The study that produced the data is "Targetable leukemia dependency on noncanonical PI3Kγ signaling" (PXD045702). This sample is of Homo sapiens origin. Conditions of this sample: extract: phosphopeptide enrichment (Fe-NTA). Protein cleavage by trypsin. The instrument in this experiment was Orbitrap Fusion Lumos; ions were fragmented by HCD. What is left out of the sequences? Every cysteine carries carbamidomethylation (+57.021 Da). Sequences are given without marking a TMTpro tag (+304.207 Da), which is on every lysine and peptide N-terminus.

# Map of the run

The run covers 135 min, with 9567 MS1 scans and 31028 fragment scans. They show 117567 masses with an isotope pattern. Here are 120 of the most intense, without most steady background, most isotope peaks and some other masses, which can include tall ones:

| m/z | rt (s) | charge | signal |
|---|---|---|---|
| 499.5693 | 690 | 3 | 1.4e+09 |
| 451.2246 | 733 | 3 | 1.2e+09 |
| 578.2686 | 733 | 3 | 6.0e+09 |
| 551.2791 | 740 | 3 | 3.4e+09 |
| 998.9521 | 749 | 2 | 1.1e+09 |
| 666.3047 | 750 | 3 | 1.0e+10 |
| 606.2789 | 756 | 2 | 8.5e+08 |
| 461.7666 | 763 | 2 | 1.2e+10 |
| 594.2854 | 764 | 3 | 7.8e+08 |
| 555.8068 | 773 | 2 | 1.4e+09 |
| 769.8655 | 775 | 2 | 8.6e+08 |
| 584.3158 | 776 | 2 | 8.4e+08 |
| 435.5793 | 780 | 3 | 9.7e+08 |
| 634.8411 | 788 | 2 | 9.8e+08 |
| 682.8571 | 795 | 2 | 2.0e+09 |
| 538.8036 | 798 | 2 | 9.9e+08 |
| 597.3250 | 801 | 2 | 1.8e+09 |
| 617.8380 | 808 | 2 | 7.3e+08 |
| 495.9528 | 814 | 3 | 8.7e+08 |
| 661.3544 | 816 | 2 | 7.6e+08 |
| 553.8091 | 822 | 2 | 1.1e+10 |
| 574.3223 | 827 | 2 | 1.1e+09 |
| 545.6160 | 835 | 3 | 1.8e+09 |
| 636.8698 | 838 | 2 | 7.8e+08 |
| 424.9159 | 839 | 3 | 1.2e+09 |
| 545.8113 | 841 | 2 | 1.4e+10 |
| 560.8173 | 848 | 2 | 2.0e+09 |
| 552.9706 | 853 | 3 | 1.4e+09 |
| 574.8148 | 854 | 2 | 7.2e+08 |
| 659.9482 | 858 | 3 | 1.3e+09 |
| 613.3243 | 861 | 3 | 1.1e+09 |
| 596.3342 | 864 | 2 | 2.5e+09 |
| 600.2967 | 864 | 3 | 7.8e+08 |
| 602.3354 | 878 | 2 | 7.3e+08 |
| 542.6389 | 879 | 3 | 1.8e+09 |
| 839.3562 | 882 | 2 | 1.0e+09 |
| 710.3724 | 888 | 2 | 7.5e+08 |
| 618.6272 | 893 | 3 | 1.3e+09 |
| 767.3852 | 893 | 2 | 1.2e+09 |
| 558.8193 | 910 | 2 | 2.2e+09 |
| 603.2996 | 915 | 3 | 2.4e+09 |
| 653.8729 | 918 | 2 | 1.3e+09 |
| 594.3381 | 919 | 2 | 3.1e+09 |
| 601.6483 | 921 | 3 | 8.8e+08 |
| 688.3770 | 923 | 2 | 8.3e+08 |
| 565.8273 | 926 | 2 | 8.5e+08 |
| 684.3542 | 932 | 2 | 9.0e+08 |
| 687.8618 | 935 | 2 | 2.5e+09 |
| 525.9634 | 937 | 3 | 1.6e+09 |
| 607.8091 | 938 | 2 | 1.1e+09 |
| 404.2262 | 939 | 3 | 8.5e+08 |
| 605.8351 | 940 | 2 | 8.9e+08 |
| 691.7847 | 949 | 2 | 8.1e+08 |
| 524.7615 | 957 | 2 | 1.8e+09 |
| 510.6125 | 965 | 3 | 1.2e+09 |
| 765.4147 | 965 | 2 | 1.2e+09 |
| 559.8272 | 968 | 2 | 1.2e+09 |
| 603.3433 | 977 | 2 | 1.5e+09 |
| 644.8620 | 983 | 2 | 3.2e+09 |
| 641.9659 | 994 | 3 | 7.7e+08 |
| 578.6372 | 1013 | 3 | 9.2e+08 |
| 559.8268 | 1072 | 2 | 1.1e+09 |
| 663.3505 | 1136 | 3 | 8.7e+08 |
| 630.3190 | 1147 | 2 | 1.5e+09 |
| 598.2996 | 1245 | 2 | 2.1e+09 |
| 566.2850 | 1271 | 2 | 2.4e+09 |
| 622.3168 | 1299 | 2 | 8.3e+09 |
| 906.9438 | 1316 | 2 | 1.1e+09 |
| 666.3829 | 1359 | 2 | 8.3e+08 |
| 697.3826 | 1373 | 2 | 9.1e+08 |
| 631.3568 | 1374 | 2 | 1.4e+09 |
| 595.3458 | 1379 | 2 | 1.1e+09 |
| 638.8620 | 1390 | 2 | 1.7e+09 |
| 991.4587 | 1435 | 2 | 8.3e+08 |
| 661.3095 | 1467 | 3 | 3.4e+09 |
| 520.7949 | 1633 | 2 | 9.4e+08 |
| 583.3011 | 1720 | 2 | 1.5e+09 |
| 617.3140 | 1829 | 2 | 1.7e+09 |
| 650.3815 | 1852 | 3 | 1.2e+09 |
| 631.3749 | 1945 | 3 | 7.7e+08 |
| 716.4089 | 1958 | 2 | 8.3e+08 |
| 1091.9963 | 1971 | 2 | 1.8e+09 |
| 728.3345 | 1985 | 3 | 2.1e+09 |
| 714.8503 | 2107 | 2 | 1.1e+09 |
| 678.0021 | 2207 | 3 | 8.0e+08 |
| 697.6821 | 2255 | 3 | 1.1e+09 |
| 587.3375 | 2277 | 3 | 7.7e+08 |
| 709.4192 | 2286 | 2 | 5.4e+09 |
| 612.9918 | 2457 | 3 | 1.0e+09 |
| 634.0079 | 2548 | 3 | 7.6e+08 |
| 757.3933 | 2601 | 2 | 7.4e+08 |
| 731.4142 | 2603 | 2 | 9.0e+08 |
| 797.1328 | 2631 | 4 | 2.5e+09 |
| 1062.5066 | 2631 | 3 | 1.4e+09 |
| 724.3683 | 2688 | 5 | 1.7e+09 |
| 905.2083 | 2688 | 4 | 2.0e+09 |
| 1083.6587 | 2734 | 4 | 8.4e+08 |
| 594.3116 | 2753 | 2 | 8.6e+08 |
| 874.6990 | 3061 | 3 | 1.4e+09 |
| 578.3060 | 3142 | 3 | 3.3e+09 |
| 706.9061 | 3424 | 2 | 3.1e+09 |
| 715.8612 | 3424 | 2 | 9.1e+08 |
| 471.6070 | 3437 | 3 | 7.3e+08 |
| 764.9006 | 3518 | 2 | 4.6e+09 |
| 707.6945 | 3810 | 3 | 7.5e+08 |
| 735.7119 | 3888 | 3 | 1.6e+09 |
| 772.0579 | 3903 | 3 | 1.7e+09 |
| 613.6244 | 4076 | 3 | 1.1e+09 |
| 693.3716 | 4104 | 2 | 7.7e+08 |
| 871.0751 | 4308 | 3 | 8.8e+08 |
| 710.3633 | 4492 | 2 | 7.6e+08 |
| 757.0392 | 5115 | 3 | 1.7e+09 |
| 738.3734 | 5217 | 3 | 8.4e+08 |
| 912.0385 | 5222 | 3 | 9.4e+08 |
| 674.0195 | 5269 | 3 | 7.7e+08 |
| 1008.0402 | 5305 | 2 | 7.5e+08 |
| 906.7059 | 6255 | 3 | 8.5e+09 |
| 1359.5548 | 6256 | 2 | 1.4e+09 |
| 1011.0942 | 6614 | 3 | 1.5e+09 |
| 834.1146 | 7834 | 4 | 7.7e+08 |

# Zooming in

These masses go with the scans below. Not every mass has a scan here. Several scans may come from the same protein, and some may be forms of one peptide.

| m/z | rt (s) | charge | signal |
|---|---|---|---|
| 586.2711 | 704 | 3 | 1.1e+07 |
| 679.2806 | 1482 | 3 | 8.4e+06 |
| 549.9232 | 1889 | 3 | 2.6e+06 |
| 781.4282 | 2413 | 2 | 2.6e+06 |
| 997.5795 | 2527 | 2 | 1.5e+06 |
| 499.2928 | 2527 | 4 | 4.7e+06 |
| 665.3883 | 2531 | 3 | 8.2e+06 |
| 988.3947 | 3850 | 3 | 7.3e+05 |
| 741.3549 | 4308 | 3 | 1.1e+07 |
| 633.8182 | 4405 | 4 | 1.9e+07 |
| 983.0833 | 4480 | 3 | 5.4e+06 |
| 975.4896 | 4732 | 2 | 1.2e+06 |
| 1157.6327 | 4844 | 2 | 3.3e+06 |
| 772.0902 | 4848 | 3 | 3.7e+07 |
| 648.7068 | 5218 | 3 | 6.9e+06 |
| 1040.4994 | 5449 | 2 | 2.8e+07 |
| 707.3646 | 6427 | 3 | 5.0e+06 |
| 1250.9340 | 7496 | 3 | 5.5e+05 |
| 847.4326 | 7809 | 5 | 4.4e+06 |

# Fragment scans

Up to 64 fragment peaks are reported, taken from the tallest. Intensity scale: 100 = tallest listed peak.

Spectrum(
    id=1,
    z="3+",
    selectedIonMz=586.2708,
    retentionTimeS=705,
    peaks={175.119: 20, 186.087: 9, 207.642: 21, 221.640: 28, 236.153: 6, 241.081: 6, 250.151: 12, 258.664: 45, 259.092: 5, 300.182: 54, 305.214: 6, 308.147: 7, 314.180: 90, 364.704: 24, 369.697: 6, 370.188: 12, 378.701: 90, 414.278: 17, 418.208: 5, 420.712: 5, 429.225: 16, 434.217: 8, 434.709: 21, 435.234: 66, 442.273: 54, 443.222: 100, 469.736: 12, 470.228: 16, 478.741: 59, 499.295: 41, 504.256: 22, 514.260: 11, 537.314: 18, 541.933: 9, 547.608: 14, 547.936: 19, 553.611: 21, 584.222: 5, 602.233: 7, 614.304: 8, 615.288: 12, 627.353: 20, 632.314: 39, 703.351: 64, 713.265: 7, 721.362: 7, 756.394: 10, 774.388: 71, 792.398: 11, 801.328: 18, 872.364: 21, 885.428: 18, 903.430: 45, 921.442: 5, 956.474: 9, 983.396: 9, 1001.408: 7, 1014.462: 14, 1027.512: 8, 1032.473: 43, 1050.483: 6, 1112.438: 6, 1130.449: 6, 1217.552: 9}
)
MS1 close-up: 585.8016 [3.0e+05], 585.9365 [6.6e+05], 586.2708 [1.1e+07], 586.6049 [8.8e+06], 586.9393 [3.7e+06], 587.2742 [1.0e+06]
Assignments: 175.119 [y1 +R], 435.234 [y3 +PY], 602.233 [y4 +S[+79.9663]], 801.328 [y6 +AQ], 872.364 [y7 +A], 1001.408 [y8 +E], 1130.449 [y9 +E], 442.273 [b1 +H], 221.640 [b1++], 499.295 [b2 +G], 250.151 [b2++], 627.353 [b3 +Q], 314.180 [b3++], 756.394 [b4 +E], 378.701 [b4++], 443.222 [b5++ +E], 956.474 [b6 +A], 478.741 [b6++], 1027.512 [b7 +A], 514.260 [b7++], 418.208 [y3-NH3], 504.256 [y4-H3PO4], 584.222 [y4-H2O], 632.314 [y5-H3PO4], 713.265 [y5-NH3], 703.351 [y6-H3PO4], 774.388 [y7-H3PO4], 903.430 [y8-H3PO4], 983.396 [y8-H2O], 1032.473 [y9-H3PO4], 1112.438 [y9-H2O], 1217.552 [y11-H3PO4], 369.697 [b4-H2O++], 370.188 [b4-NH3++], 434.217 [b5-H2O++], 434.709 [b5-NH3++], 469.736 [b6-H2O++], 470.228 [b6-NH3++], 414.278 [a1], 553.611 [precursor-H3PO4+++], 186.087 [internal GQ], 241.081 [internal EE-H2O], 259.092 [internal EE], 305.214 [tag ion]
Putative peptide: HGQEEAAQS[+79.9663]PYR [secure, 99%]
Protein: F-box only protein 6 (FBXO6, Q9NRD1)

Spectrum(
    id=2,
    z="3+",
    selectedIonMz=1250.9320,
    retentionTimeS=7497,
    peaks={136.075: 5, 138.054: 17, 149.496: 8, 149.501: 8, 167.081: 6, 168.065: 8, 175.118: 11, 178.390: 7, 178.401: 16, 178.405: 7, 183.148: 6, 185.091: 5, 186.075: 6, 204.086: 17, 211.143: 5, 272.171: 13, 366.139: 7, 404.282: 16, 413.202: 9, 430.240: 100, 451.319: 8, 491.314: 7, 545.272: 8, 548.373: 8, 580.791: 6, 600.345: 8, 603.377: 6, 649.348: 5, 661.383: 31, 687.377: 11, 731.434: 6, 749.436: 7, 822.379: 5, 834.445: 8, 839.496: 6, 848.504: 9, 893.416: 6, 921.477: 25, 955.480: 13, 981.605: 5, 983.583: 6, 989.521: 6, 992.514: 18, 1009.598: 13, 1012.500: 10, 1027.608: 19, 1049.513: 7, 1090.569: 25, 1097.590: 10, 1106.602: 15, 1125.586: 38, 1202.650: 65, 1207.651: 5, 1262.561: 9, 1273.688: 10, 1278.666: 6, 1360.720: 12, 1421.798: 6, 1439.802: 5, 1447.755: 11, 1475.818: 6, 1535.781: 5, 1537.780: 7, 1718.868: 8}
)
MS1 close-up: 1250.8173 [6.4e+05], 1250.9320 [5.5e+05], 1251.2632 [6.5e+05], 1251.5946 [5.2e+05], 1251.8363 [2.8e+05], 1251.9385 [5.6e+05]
Assignments: 175.118 [y1 +R], 430.240 [y4 +PGT], 600.345 [y6 +GI], 687.377 [y7 +S], 834.445 [y8 +F], 921.477 [y9 +S], 992.514 [y10 +A], 1202.650 [y12 +PL], 1273.688 [y13 +A], 1360.720 [y14 +S], 1447.755 [y15 +S], 1718.868 [y18 +PSS], 404.282 [b1 +V], 491.314 [b2 +S], 955.480 [b6], 1012.500 [b7 +G], 1125.586 [b8 +L], 1537.780 [b12], 661.383 [b4-H3PO4], 1027.608 [b8-H3PO4], 1439.802 [b12-H3PO4], 1097.590 [a8], 167.081 [internal PS-H2O], 183.148 [internal LP-CO], 185.091 [internal PS], 211.143 [internal LP], 413.202 [internal PSID]
Putative peptide: VSTS[+79.9663]PVGLPSIDPSGSS[+79.9663]PSSSSAPLASFSGIPGTR [uncertain, 55%]; VSTS[+79.9663]PVGLPSIDPS[+79.9663]GSSPSSSSAPLASFSGIPGTR [outside chance, 15%]; VSTS[+79.9663]PVGLPSIDPSGS[+79.9663]SPSSSSAPLASFSGIPGTR [outside chance, 15%]; something unlisted [outside chance, 15%]
Protein: Ankyrin repeat and KH domain-containing protein 1 (ANKHD1, Q8IWZ3)

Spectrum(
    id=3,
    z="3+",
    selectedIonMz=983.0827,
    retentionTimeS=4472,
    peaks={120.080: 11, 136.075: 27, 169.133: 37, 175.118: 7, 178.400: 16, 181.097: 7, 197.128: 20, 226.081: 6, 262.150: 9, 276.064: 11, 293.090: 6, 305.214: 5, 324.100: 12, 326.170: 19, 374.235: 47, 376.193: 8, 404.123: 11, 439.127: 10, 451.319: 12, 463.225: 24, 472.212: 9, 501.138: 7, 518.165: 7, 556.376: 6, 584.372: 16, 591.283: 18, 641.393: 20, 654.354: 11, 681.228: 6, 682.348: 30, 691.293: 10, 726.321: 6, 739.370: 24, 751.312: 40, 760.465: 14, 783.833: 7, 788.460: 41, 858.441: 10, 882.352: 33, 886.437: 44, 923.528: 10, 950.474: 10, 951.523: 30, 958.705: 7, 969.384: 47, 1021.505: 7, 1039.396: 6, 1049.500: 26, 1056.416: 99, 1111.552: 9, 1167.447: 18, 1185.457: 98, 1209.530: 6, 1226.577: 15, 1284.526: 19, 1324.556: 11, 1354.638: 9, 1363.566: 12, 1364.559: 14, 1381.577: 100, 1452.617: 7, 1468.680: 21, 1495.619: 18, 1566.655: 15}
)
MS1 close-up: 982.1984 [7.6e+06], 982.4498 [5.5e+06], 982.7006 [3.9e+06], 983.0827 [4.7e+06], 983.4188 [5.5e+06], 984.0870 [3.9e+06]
Assignments: 175.118 [y1 +R], 262.150 [y2 +S], 376.193 [y3 +N], 463.225 [y4 +S], 591.283 [y5 +Q], 751.312 [y6 +C], 882.352 [y7 +M], 969.384 [y8 +S], 1056.416 [y9 +S], 1185.457 [y10 +E], 1284.526 [y11 +V], 1381.577 [y12 +P], 691.293 [y12++], 1495.619 [y13 +N], 472.212 [b1 +S[+79.9663]], 682.348 [b3 +PL], 739.370 [b4 +G], 886.437 [b5 +F], 1049.500 [b6 +Y], 1209.530 [b7 +C], 1324.556 [b8 +D], 1452.617 [b9 +Q], 1566.655 [b10 +N], 1039.396 [y9-NH3], 1167.447 [y10-H2O], 1363.566 [y12-H2O], 1364.559 [y12-NH3], 584.372 [b3-H3PO4], 641.393 [b4-H3PO4], 788.460 [b5-H3PO4], 951.523 [b6-H3PO4], 1111.552 [b7-H3PO4], 1226.577 [b8-H3PO4], 1354.638 [b9-H3PO4], 1468.680 [b10-H3PO4], 654.354 [a3], 858.441 [a5], 1021.505 [a6], 169.133 [internal PV-CO], 197.128 [internal PV], 276.064 [internal CD], 324.100 [internal YC], 326.170 [internal PVE], 404.123 [internal CDQ], 439.127 [internal YCD], 518.165 [internal CDQN], 120.080 [imm(F)], 136.075 [imm(Y)], 305.214 [tag ion]
Putative peptide: S[+79.9663]PLGFYCDQNPVESSMCQSNSR [secure, 99%]
Protein: Nuclear receptor coactivator 3 (NCOA3, Q9Y6Q9)

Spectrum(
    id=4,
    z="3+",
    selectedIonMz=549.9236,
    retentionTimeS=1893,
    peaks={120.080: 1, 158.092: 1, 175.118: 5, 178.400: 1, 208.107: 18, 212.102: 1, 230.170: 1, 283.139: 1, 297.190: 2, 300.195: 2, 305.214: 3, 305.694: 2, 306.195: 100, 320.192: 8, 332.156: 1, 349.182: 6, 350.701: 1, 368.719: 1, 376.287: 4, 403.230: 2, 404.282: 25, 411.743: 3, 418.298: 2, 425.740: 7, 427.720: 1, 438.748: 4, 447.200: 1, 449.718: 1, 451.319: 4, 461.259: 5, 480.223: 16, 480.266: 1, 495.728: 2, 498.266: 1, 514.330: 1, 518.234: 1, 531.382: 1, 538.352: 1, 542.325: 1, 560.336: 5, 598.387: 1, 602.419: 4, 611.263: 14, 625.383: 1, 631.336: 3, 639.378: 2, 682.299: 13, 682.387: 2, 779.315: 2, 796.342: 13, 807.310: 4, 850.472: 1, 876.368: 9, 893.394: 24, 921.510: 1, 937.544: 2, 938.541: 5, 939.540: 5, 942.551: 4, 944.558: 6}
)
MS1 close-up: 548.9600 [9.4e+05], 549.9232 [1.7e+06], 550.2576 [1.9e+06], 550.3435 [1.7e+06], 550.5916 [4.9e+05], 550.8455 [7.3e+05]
Assignments: 175.118 [y1 +R], 349.182 [y3 +SS], 480.223 [y4 +M], 611.263 [y5 +M], 682.299 [y6 +A], 796.342 [y7 +N], 893.394 [y8 +P], 447.200 [y8++], 495.728 [y9++ +P], 404.282 [b1 +V], 158.092 [y1-NH3], 332.156 [y3-NH3], 779.315 [y7-NH3], 876.368 [y8-NH3], 560.336 [b3-H3PO4], 376.287 [a1], 212.102 [internal PN], 283.139 [internal PNA], 305.214 [tag ion]
Putative peptide: VSS[+79.9663]PPNAMMSSR [favoured, 80%]; VS[+79.9663]SPPNAMMSSR [outside chance, 20%]
Protein: Nuclear receptor coactivator 3 (NCOA3, Q9Y6Q9)

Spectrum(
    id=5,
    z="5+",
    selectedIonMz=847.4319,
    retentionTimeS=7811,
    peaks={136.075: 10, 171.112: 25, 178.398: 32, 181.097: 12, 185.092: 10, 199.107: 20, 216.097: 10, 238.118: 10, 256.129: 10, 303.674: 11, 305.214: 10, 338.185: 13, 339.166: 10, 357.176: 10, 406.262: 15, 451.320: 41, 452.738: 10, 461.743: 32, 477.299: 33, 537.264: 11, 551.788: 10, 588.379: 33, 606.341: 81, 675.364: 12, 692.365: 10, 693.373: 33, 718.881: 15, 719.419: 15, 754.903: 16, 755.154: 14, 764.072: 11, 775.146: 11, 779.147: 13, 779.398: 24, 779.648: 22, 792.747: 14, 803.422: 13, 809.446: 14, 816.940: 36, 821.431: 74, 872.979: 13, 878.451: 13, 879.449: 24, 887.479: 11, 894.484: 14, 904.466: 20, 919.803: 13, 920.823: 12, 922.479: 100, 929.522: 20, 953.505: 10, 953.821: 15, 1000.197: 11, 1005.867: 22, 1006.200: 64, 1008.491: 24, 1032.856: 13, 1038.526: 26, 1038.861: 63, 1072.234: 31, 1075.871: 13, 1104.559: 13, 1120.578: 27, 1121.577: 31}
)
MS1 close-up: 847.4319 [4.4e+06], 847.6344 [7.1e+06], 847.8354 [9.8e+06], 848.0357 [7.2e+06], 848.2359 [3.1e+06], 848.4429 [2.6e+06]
Assignments: 451.320 [y1 +K], 588.379 [y2 +H], 719.419 [y3 +M], 879.449 [y4 +C], 1008.491 [y5 +E], 1121.577 [y6 +L], 718.881 [y9++ +TTL], 816.940 [y11++ +PV], 792.747 [y15+++], 919.803 [y18+++ +SFF], 1038.526 [y22+++], 1104.559 [y24+++ +PT], 406.262 [b1 +T], 477.299 [b2 +A], 606.341 [b3 +E], 693.373 [b4 +S], 821.431 [b5 +Q], 922.479 [b6 +T], 1120.578 [b8 +PT], 675.364 [b4-H2O], 803.422 [b5-H2O], 904.466 [b6-H2O], 894.484 [a6], 171.112 [internal TP-CO], 181.097 [internal TP-H2O], 185.092 [internal PS], 199.107 [internal TP], 216.097 [internal SQ], 238.118 [internal PSA-H2O], 256.129 [internal PSA], 357.176 [internal TPSA], 305.214 [tag ion], 1038.861 [y22+++ isotope]
Putative peptide: TAESQTPTPSATSFFSGKS[+79.9663]PVTTLLECMHK [uncertain, 50%]; TAESQTPTPS[+79.9663]ATSFFSGKSPVTTLLECMHK [outside chance, 10%]; TAESQTPTPSATS[+79.9663]FFSGKSPVTTLLECMHK [outside chance, 10%]; TAESQTPTPSATSFFS[+79.9663]GKSPVTTLLECMHK [outside chance, 10%]; something unlisted [outside chance, 20%]
Protein: Double-stranded RNA-specific adenosine deaminase (ADAR, P55265)

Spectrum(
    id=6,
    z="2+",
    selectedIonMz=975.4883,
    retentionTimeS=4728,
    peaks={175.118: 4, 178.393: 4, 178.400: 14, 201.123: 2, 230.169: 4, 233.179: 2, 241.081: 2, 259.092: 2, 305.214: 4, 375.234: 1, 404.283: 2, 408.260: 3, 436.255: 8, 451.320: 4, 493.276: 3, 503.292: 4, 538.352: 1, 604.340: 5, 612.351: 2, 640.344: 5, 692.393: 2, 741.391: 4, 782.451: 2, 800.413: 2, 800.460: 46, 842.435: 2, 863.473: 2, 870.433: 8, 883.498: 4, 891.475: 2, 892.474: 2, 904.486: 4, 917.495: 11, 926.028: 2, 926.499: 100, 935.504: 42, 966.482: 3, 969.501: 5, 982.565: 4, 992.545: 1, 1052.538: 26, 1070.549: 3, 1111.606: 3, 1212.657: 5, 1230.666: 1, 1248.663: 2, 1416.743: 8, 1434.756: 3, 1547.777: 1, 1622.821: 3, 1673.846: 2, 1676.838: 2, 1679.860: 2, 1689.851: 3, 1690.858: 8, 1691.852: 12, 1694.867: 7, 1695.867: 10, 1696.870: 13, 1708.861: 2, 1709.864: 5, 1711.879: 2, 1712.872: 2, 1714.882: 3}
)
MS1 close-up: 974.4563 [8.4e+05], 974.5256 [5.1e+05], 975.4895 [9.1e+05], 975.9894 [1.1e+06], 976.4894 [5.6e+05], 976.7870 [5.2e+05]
Assignments: 175.118 [y1 +R], 375.234 [y3 +SL], 503.292 [y5 +GA], 604.340 [y6 +T], 800.460 [y8 +PV], 436.255 [b1 +M], 493.276 [b2 +G], 640.344 [b3 +F], 741.391 [b4 +T], 870.433 [b5 +E], 969.501 [b6 +V], 782.451 [y8-H2O], 883.498 [y9-H3PO4], 982.565 [y10-H3PO4], 1111.606 [y11-H3PO4], 1212.657 [y12-H3PO4], 1416.743 [y14-H3PO4], 1052.538 [b7-H3PO4], 1248.663 [b9-H3PO4], 408.260 [a1], 612.351 [a3], 842.435 [a5], 926.499 [precursor-H3PO4++], 966.482 [precursor-H2O++], 201.123 [internal VT], 305.214 [tag ion]
Putative peptide: MGFTEVT[+79.9663]PVTGASLR [secure, 99%]
Protein: Double-stranded RNA-specific adenosine deaminase (ADAR, P55265)

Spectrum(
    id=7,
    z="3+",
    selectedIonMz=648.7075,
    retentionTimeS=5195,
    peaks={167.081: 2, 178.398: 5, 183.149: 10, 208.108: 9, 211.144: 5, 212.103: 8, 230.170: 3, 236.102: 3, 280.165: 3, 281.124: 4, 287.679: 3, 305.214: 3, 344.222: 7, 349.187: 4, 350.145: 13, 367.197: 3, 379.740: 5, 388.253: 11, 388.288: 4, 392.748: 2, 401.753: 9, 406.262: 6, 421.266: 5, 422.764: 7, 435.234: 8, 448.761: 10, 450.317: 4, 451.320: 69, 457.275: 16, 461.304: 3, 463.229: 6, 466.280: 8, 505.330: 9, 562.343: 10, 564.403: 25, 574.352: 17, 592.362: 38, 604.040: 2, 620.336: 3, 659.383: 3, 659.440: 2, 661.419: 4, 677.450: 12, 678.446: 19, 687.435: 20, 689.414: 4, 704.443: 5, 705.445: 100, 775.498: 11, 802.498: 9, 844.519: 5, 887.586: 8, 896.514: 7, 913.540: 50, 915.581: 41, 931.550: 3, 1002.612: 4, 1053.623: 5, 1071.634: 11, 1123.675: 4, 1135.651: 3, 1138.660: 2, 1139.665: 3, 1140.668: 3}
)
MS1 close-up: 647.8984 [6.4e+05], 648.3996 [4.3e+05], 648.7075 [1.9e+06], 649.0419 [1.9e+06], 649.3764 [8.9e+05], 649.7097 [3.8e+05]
Assignments: 451.320 [y1 +K], 564.403 [y2 +I], 678.446 [y3 +N], 775.498 [y4 +P], 388.253 [y4++], 620.336 [y8++], 406.262 [b1 +T], 505.330 [b2 +V], 592.362 [b3 +S], 705.445 [b4 +L], 802.498 [b5 +P], 915.581 [b6 +L], 1002.612 [b7 +S], 661.419 [y3-NH3], 379.740 [y4-NH3++], 844.519 [y5-H3PO4], 422.764 [y5-H3PO4++], 931.550 [y6-H3PO4], 466.280 [y6-H3PO4++], 574.352 [b3-H2O], 687.435 [b4-H2O], 1071.634 [b8-H3PO4], 677.450 [a4], 887.586 [a6], 183.149 [internal LP-CO], 211.144 [internal LP], 212.103 [internal PN], 305.214 [tag ion]
Putative peptide: TVSLPLSS[+79.9663]PNIK [secure, 99%]
Protein: Ankyrin repeat and KH domain-containing protein 1 (ANKHD1, Q8IWZ3)

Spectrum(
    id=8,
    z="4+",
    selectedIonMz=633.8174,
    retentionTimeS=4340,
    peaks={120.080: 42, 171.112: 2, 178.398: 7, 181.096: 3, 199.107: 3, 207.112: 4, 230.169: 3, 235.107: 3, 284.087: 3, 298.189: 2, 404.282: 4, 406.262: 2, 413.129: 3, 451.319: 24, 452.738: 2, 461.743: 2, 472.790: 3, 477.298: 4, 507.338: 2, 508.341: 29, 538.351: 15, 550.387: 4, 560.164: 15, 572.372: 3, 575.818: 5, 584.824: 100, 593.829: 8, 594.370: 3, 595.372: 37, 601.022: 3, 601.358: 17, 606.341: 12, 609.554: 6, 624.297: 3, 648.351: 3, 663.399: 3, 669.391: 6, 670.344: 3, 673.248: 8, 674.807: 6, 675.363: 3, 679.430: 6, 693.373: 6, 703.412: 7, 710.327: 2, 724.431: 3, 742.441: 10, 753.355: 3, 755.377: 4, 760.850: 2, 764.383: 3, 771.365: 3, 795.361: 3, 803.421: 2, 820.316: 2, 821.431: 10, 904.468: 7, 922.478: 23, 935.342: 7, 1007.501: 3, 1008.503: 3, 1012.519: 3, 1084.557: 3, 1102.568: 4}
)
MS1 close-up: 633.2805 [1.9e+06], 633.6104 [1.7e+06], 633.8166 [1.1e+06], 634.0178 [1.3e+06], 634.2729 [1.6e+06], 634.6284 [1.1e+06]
Assignments: 451.319 [y1 +K], 508.341 [y2 +G], 595.372 [y3 +S], 298.189 [y3++], 742.441 [y4 +F], 406.262 [b1 +T], 477.298 [b2 +A], 606.341 [b3 +E], 693.373 [b4 +S], 821.431 [b5 +Q], 922.478 [b6 +T], 724.431 [y4-H2O], 675.363 [b4-H2O], 803.421 [b5-H2O], 904.468 [b6-H2O], 1102.568 [b8-H3PO4], 171.112 [internal TP-CO], 181.096 [internal TP-H2O], 199.107 [internal TP], 207.112 [internal SF-CO], 235.107 [internal SF], 120.080 [imm(F)]
Putative peptide: TAESQTPT[+79.9663]PSATSFFSGK [uncertain, 50%]; TAESQTPTPSATS[+79.9663]FFSGK [outside chance, 20%]; TAESQTPTPS[+79.9663]ATSFFSGK [outside chance, 20%]; TAESQTPTPSAT[+79.9663]SFFSGK [outside chance, 10%]
Protein: Double-stranded RNA-specific adenosine deaminase (ADAR, P55265)

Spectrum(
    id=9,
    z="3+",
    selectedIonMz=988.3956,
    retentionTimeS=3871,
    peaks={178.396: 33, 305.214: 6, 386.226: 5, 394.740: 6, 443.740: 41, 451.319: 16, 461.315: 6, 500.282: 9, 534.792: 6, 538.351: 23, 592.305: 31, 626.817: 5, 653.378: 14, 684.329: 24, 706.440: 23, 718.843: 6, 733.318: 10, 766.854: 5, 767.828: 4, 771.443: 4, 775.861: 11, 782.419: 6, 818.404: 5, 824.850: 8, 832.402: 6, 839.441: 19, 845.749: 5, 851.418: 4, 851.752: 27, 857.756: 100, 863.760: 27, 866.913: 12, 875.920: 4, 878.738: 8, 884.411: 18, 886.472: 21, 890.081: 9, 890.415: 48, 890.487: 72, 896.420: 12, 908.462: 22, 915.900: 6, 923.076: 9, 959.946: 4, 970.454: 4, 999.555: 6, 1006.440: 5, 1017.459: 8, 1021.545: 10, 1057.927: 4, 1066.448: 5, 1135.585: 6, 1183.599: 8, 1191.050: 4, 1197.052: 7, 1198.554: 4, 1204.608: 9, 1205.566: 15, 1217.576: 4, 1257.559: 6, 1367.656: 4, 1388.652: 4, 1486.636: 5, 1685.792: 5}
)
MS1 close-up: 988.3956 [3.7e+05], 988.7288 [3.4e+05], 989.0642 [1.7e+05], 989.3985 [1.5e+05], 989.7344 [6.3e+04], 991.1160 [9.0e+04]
Assignments: 451.319 [y1 +K], 538.351 [y2 +S], 653.378 [y3 +D], 782.419 [y4 +E], 839.441 [y5 +G], 1006.440 [y6 +S[+79.9663]], 461.315 [b1 +R], 771.443 [b3 +FY], 386.226 [b3++], 886.472 [b4 +D], 443.740 [b4++], 999.555 [b5 +L], 500.282 [b5++], 908.462 [y6-H3PO4], 1021.545 [y7-H3PO4], 1135.585 [y8-H3PO4], 534.792 [b6-H3PO4++], 1183.599 [b7-H3PO4], 592.305 [b7-H3PO4++], 733.318 [b9-H3PO4++], 305.214 [tag ion]
Putative peptide: RFYDLS[+79.9663]DS[+79.9663]DS[+79.9663]NLS[+79.9663]GEDSK [secure, 99%]
Protein: ESF1 homolog (ESF1, Q9H501)

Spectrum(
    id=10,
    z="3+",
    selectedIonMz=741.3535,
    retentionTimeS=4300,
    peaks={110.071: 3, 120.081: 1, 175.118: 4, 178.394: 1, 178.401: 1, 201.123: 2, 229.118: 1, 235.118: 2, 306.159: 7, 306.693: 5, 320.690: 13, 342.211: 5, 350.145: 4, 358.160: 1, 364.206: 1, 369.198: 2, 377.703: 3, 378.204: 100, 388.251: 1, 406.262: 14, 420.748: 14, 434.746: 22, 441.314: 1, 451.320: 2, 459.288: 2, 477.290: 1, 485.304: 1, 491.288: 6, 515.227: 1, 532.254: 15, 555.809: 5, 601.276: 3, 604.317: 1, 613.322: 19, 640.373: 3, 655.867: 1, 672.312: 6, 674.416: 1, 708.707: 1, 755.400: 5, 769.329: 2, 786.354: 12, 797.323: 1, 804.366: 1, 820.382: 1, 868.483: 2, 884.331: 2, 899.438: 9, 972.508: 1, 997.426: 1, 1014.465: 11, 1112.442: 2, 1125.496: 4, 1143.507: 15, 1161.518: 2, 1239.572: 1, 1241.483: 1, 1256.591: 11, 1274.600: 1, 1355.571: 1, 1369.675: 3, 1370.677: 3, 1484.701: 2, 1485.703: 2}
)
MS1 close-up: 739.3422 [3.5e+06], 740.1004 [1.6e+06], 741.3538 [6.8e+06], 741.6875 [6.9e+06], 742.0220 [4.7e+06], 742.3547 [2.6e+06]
Assignments: 175.118 [y1 +R], 306.159 [y2 +M], 532.254 [y4 +PE], 884.331 [y7 +NAS[+79.9663]], 1112.442 [y9 +DI], 1241.483 [y10 +E], 406.262 [b1 +T], 640.373 [b3 +PH], 320.690 [b3++], 755.400 [b4 +D], 378.204 [b4++], 868.483 [b5 +I], 434.746 [b5++], 491.288 [b6++ +L], 555.809 [b7++ +E], 613.322 [b8++ +D], 515.227 [y4-NH3], 601.276 [y5-H3PO4], 672.312 [y6-H3PO4], 786.354 [y7-H3PO4], 899.438 [y8-H3PO4], 1014.465 [y9-H3PO4], 1143.507 [y10-H3PO4], 1256.591 [y11-H3PO4], 1369.675 [y12-H3PO4], 1484.701 [y13-H3PO4], 485.304 [b2-H2O], 369.198 [b4-H2O++], 604.317 [b8-H2O++], 201.123 [internal DI-CO], 229.118 [internal DI], 235.118 [internal PH], 350.145 [internal PHD], 358.160 [internal LED], 110.071 [imm(H)], 1370.677 [y12-H3PO4 isotope], 1485.703 [y13-H3PO4 isotope]
Putative peptide: TPHDILEDINAS[+79.9663]PEMR [secure, 99%]
Protein: Nuclear receptor coactivator 3 (NCOA3, Q9Y6Q9)

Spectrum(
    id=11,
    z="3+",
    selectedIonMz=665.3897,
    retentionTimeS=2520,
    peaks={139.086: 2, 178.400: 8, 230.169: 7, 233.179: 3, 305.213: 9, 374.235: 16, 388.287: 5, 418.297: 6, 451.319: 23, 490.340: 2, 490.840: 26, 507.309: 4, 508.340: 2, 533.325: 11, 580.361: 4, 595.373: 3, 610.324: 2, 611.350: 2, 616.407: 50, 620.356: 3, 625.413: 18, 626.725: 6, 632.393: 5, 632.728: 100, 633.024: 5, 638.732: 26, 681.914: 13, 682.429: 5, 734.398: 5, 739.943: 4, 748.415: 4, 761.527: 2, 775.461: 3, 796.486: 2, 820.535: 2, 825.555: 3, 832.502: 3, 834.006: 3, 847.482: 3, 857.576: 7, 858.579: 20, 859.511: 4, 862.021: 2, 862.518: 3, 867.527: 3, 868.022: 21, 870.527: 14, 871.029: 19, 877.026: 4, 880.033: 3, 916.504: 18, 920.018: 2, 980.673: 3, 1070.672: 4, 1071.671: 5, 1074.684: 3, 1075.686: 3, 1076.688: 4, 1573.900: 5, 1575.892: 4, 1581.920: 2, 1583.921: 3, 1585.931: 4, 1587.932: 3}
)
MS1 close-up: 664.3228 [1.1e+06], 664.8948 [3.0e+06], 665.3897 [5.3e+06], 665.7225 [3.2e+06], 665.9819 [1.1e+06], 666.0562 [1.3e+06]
Assignments: 451.319 [y1 +K], 980.673 [y3 +PK], 490.840 [y3++], 418.297 [b1 +I], 533.325 [b2 +D], 620.356 [b3 +S], 734.398 [b4 +N], 847.482 [b5 +I], 682.429 [y7-H3PO4++], 739.943 [y8-H3PO4++], 916.504 [b6-H3PO4], 632.728 [precursor-H3PO4+++], 305.213 [tag ion]
Putative peptide: IDSNIS[+79.9663]PKK [secure, 99%]
Protein: ESF1 homolog (ESF1, Q9H501)

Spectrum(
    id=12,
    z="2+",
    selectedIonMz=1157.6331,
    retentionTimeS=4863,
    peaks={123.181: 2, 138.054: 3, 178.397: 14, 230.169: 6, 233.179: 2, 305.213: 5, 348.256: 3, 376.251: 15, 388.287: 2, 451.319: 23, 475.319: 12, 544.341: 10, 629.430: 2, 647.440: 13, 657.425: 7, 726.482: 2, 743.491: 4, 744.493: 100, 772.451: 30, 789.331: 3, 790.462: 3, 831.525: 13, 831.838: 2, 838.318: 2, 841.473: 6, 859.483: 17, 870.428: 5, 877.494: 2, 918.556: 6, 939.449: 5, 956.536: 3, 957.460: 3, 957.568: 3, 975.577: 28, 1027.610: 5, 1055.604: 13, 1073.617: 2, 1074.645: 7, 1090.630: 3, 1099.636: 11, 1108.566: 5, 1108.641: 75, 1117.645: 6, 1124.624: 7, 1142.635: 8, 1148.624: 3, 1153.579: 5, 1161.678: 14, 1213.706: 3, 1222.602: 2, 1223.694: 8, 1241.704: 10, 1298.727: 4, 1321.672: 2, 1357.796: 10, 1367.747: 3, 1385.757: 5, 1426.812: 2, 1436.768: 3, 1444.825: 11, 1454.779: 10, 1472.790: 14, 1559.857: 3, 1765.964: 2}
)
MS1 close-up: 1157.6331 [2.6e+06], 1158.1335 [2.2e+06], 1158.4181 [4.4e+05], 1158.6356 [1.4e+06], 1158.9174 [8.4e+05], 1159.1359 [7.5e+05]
Assignments: 451.319 [y1 +K], 647.440 [y3 +PV], 744.493 [y4 +P], 831.525 [y5 +S], 918.556 [y6 +S], 975.577 [y7 +G], 1074.645 [y8 +V], 1161.678 [y9 +S], 1357.796 [y11 +PV], 1444.825 [y12 +S], 1559.857 [y13 +D], 376.251 [b1 +A], 475.319 [b2 +V], 870.428 [b5 +S[+79.9663]LD], 957.460 [b6 +S], 1153.579 [b8 +PV], 629.430 [y3-H2O], 726.482 [y4-H2O], 957.568 [y7-H2O], 1426.812 [y12-H2O], 544.341 [b3-H3PO4], 657.425 [b4-H3PO4], 772.451 [b5-H3PO4], 859.483 [b6-H3PO4], 939.449 [b6-H2O], 956.536 [b7-H3PO4], 1055.604 [b8-H3PO4], 1142.635 [b9-H3PO4], 1222.602 [b9-H2O], 1241.704 [b10-H3PO4], 1321.672 [b10-H2O], 1298.727 [b11-H3PO4], 1385.757 [b12-H3PO4], 1472.790 [b13-H3PO4], 1765.964 [b16-H3PO4], 348.256 [a1], 1108.641 [precursor-H3PO4++], 1148.624 [precursor-H2O++], 305.213 [tag ion]
Putative peptide: AVS[+79.9663]LDSPVSVGSSPPVK [secure, 99%]
Protein: Nuclear receptor coactivator 3 (NCOA3, Q9Y6Q9)

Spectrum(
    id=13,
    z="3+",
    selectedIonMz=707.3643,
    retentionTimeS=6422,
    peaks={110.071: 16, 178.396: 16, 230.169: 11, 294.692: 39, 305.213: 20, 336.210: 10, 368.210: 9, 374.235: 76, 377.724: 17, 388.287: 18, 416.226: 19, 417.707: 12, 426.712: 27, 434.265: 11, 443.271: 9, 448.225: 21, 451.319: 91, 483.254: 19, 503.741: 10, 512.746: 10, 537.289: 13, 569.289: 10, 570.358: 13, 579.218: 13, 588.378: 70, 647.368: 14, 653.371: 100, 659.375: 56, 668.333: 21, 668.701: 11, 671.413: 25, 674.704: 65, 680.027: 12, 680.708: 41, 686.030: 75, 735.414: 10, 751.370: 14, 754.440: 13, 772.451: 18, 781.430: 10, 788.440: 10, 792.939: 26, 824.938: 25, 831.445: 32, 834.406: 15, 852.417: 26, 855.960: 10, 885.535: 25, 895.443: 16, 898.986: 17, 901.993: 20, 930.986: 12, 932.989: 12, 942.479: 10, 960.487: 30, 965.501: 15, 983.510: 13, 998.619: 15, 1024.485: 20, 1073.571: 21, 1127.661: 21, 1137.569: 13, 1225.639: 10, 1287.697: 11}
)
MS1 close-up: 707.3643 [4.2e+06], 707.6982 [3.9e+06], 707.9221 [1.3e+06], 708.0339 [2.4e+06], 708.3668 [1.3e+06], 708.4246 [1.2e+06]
Assignments: 451.319 [y1 +K], 588.378 [y2 +H], 294.692 [y2++], 735.414 [y3 +M[+15.9949]], 368.210 [y3++], 895.443 [y4 +C], 448.225 [y4++], 1024.485 [y5 +E], 512.746 [y5++], 1137.569 [y6 +L], 569.289 [y6++], 824.938 [y11++], 668.333 [b3 +S[+79.9663]PV], 983.510 [b6 +TTL], 1225.639 [b8 +LE], 671.413 [y3-CH4SO], 336.210 [y3-CH4SO++], 831.445 [y4-CH4SO], 416.226 [y4-CH4SO++], 960.487 [y5-CH4SO], 503.741 [y5-H2O++], 1073.571 [y6-CH4SO], 537.289 [y6-CH4SO++], 792.939 [y11-CH4SO++], 570.358 [b3-H3PO4], 751.370 [b4-H2O], 772.451 [b5-H3PO4], 852.417 [b5-H2O], 885.535 [b6-H3PO4], 965.501 [b6-H2O], 998.619 [b7-H3PO4], 1127.661 [b8-H3PO4], 1287.697 [b9-H3PO4], 674.704 [precursor-H3PO4+++], 686.030 [precursor-CH4SO+++], 110.071 [imm(H)], 305.213 [tag ion]
Putative peptide: S[+79.9663]PVTTLLECM[+15.9949]HK [secure, 99%]
Protein: Double-stranded RNA-specific adenosine deaminase (ADAR, P55265)

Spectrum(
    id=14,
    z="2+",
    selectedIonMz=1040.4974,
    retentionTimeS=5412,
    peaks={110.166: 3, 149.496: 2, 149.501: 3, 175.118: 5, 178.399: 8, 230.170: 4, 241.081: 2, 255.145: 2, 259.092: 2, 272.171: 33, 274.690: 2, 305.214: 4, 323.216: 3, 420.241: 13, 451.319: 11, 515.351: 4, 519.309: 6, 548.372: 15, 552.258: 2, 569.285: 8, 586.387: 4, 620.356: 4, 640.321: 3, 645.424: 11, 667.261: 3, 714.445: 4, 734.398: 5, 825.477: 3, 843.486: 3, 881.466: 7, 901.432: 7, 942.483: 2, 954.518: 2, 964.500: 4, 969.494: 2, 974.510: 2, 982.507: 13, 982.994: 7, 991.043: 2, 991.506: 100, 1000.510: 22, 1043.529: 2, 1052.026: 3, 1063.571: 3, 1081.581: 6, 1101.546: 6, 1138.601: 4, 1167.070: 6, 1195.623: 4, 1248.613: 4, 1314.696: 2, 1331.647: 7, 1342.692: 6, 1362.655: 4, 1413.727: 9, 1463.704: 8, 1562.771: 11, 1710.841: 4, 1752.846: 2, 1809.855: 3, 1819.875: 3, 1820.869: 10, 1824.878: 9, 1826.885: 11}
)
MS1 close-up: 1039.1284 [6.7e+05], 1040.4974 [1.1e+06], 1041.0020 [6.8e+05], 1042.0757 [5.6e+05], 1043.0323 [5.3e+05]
Assignments: 175.118 [y1 +R], 272.171 [y2 +P], 667.261 [y5 +PMS[+79.9663]], 420.241 [b1 +D], 519.309 [b2 +V], 620.356 [b3 +T], 734.398 [b4 +N], 881.466 [b5 +F], 982.507 [b6 +T], 1081.581 [b7 +V], 1138.601 [b8 +G], 1195.623 [b9 +G], 1342.692 [b10 +F], 1413.727 [b11 +A], 255.145 [y2-NH3], 569.285 [y5-H3PO4], 640.321 [y6-H3PO4], 901.432 [y9-H3PO4], 1101.546 [y11-H3PO4], 1248.613 [y12-H3PO4], 1362.655 [y13-H3PO4], 1463.704 [y14-H3PO4], 1562.771 [y15-H3PO4], 964.500 [b6-H2O], 1063.571 [b7-H2O], 1710.841 [b14-H3PO4], 954.518 [a6], 1314.696 [a10], 991.506 [precursor-H3PO4++], 305.214 [tag ion]
Putative peptide: DVTNFTVGGFAPMS[+79.9663]PR [secure, 99%]
Protein: Transcription elongation factor SPT5 (SUPT5H, O00267)

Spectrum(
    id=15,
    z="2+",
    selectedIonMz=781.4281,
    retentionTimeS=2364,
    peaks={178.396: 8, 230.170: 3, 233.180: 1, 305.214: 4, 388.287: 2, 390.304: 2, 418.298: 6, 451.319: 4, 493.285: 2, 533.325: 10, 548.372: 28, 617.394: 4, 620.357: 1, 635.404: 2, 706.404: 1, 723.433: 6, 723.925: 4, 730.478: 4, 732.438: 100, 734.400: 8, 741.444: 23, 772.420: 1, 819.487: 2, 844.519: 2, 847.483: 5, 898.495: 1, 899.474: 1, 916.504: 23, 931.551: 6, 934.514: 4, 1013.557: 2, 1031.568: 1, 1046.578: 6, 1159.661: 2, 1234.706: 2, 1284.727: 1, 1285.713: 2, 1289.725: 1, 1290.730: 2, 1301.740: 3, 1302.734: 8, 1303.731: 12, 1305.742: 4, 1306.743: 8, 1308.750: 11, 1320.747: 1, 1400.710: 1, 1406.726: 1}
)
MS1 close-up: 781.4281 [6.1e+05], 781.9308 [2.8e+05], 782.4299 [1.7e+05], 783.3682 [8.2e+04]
Relative to scan 11, this peptide measures about 432.31 Da lighter. The peaks in common include scan 11's b1, b2, b3, b4, b5 and y1. Shifted by that mass: scan 11's y3 to 548.372 (y2 here).
Assignments: 451.319 [y1 +K], 548.372 [y2 +P], 418.298 [b1 +I], 533.325 [b2 +D], 620.357 [b3 +S], 734.400 [b4 +N], 847.483 [b5 +I], 617.394 [y3-H3PO4], 730.478 [y4-H3PO4], 844.519 [y5-H3PO4], 931.551 [y6-H3PO4], 1046.578 [y7-H3PO4], 916.504 [b6-H3PO4], 1013.557 [b7-H3PO4], 390.304 [a1], 706.404 [a4], 819.487 [a5], 732.438 [precursor-H3PO4++], 772.420 [precursor-H2O++], 305.214 [tag ion]
Putative peptide: IDSNIS[+79.9663]PK [secure, 99%]
Protein: ESF1 homolog (ESF1, Q9H501)

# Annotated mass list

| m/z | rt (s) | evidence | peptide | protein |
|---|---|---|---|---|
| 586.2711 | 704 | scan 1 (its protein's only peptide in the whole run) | HGQEEAAQS[+79.9663]PYR | FBXO6 (rests on one peptide) |
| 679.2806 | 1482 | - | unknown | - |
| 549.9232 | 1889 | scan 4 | VSS[+79.9663]PPNAMMSSR (site uncertain) | NCOA3 |
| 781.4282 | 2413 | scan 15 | IDSNIS[+79.9663]PK | ESF1 |
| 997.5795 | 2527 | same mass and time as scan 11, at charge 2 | IDSNIS[+79.9663]PKK | ESF1 |
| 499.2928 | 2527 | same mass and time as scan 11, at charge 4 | IDSNIS[+79.9663]PKK | ESF1 |
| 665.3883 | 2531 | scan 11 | IDSNIS[+79.9663]PKK | ESF1 |
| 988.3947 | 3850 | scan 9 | RFYDLS[+79.9663]DS[+79.9663]DS[+79.9663]NLS[+79.9663]GEDSK | ESF1 |
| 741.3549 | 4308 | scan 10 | TPHDILEDINAS[+79.9663]PEMR | NCOA3 |
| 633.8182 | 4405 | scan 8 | TAESQTPT[+79.9663]PSATSFFSGK (site uncertain) | ADAR |
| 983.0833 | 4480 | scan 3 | S[+79.9663]PLGFYCDQNPVESSMCQSNSR | NCOA3 |
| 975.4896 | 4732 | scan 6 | MGFTEVT[+79.9663]PVTGASLR | ADAR |
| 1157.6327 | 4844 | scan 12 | AVS[+79.9663]LDSPVSVGSSPPVK | NCOA3 |
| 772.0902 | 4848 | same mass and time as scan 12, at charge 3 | AVS[+79.9663]LDSPVSVGSSPPVK | NCOA3 |
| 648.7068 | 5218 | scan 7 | TVSLPLSS[+79.9663]PNIK | ANKHD1 |
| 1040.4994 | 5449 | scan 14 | DVTNFTVGGFAPMS[+79.9663]PR | SUPT5H |
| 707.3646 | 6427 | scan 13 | S[+79.9663]PVTTLLECM[+15.9949]HK | ADAR |
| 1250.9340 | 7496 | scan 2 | VSTS[+79.9663]PVGLPSIDPSGSS[+79.9663]PSSSSAPLASFSGIPGTR (site uncertain) | ANKHD1 |
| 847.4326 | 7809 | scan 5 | TAESQTPTPSATSFFSGKS[+79.9663]PVTTLLECMHK (site uncertain) | ADAR |

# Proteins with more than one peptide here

- Scans 2 and 7: 2 peptides of Ankyrin repeat and KH domain-containing protein 1 (ANKHD1, Q8IWZ3). These scans cover residues 1663-1674 and 2278-2312 of its 2542 residues.
- Scans 3, 4, 10 and 12: 4 peptides of Nuclear receptor coactivator 3 (NCOA3, Q9Y6Q9). These scans cover residues 203-218, 569-590, 855-871 and 1328-1339 of its 1424 residues.
- Scans 5, 6, 8 and 13: 4 peptides of Double-stranded RNA-specific adenosine deaminase (ADAR, P55265). These scans cover residues 596-625 and 802-816 of its 1226 residues.
- Scans 9, 11 and 15: 3 peptides of ESF1 homolog (ESF1, Q9H501). These scans cover residues 70-87 and 148-156 of its 851 residues.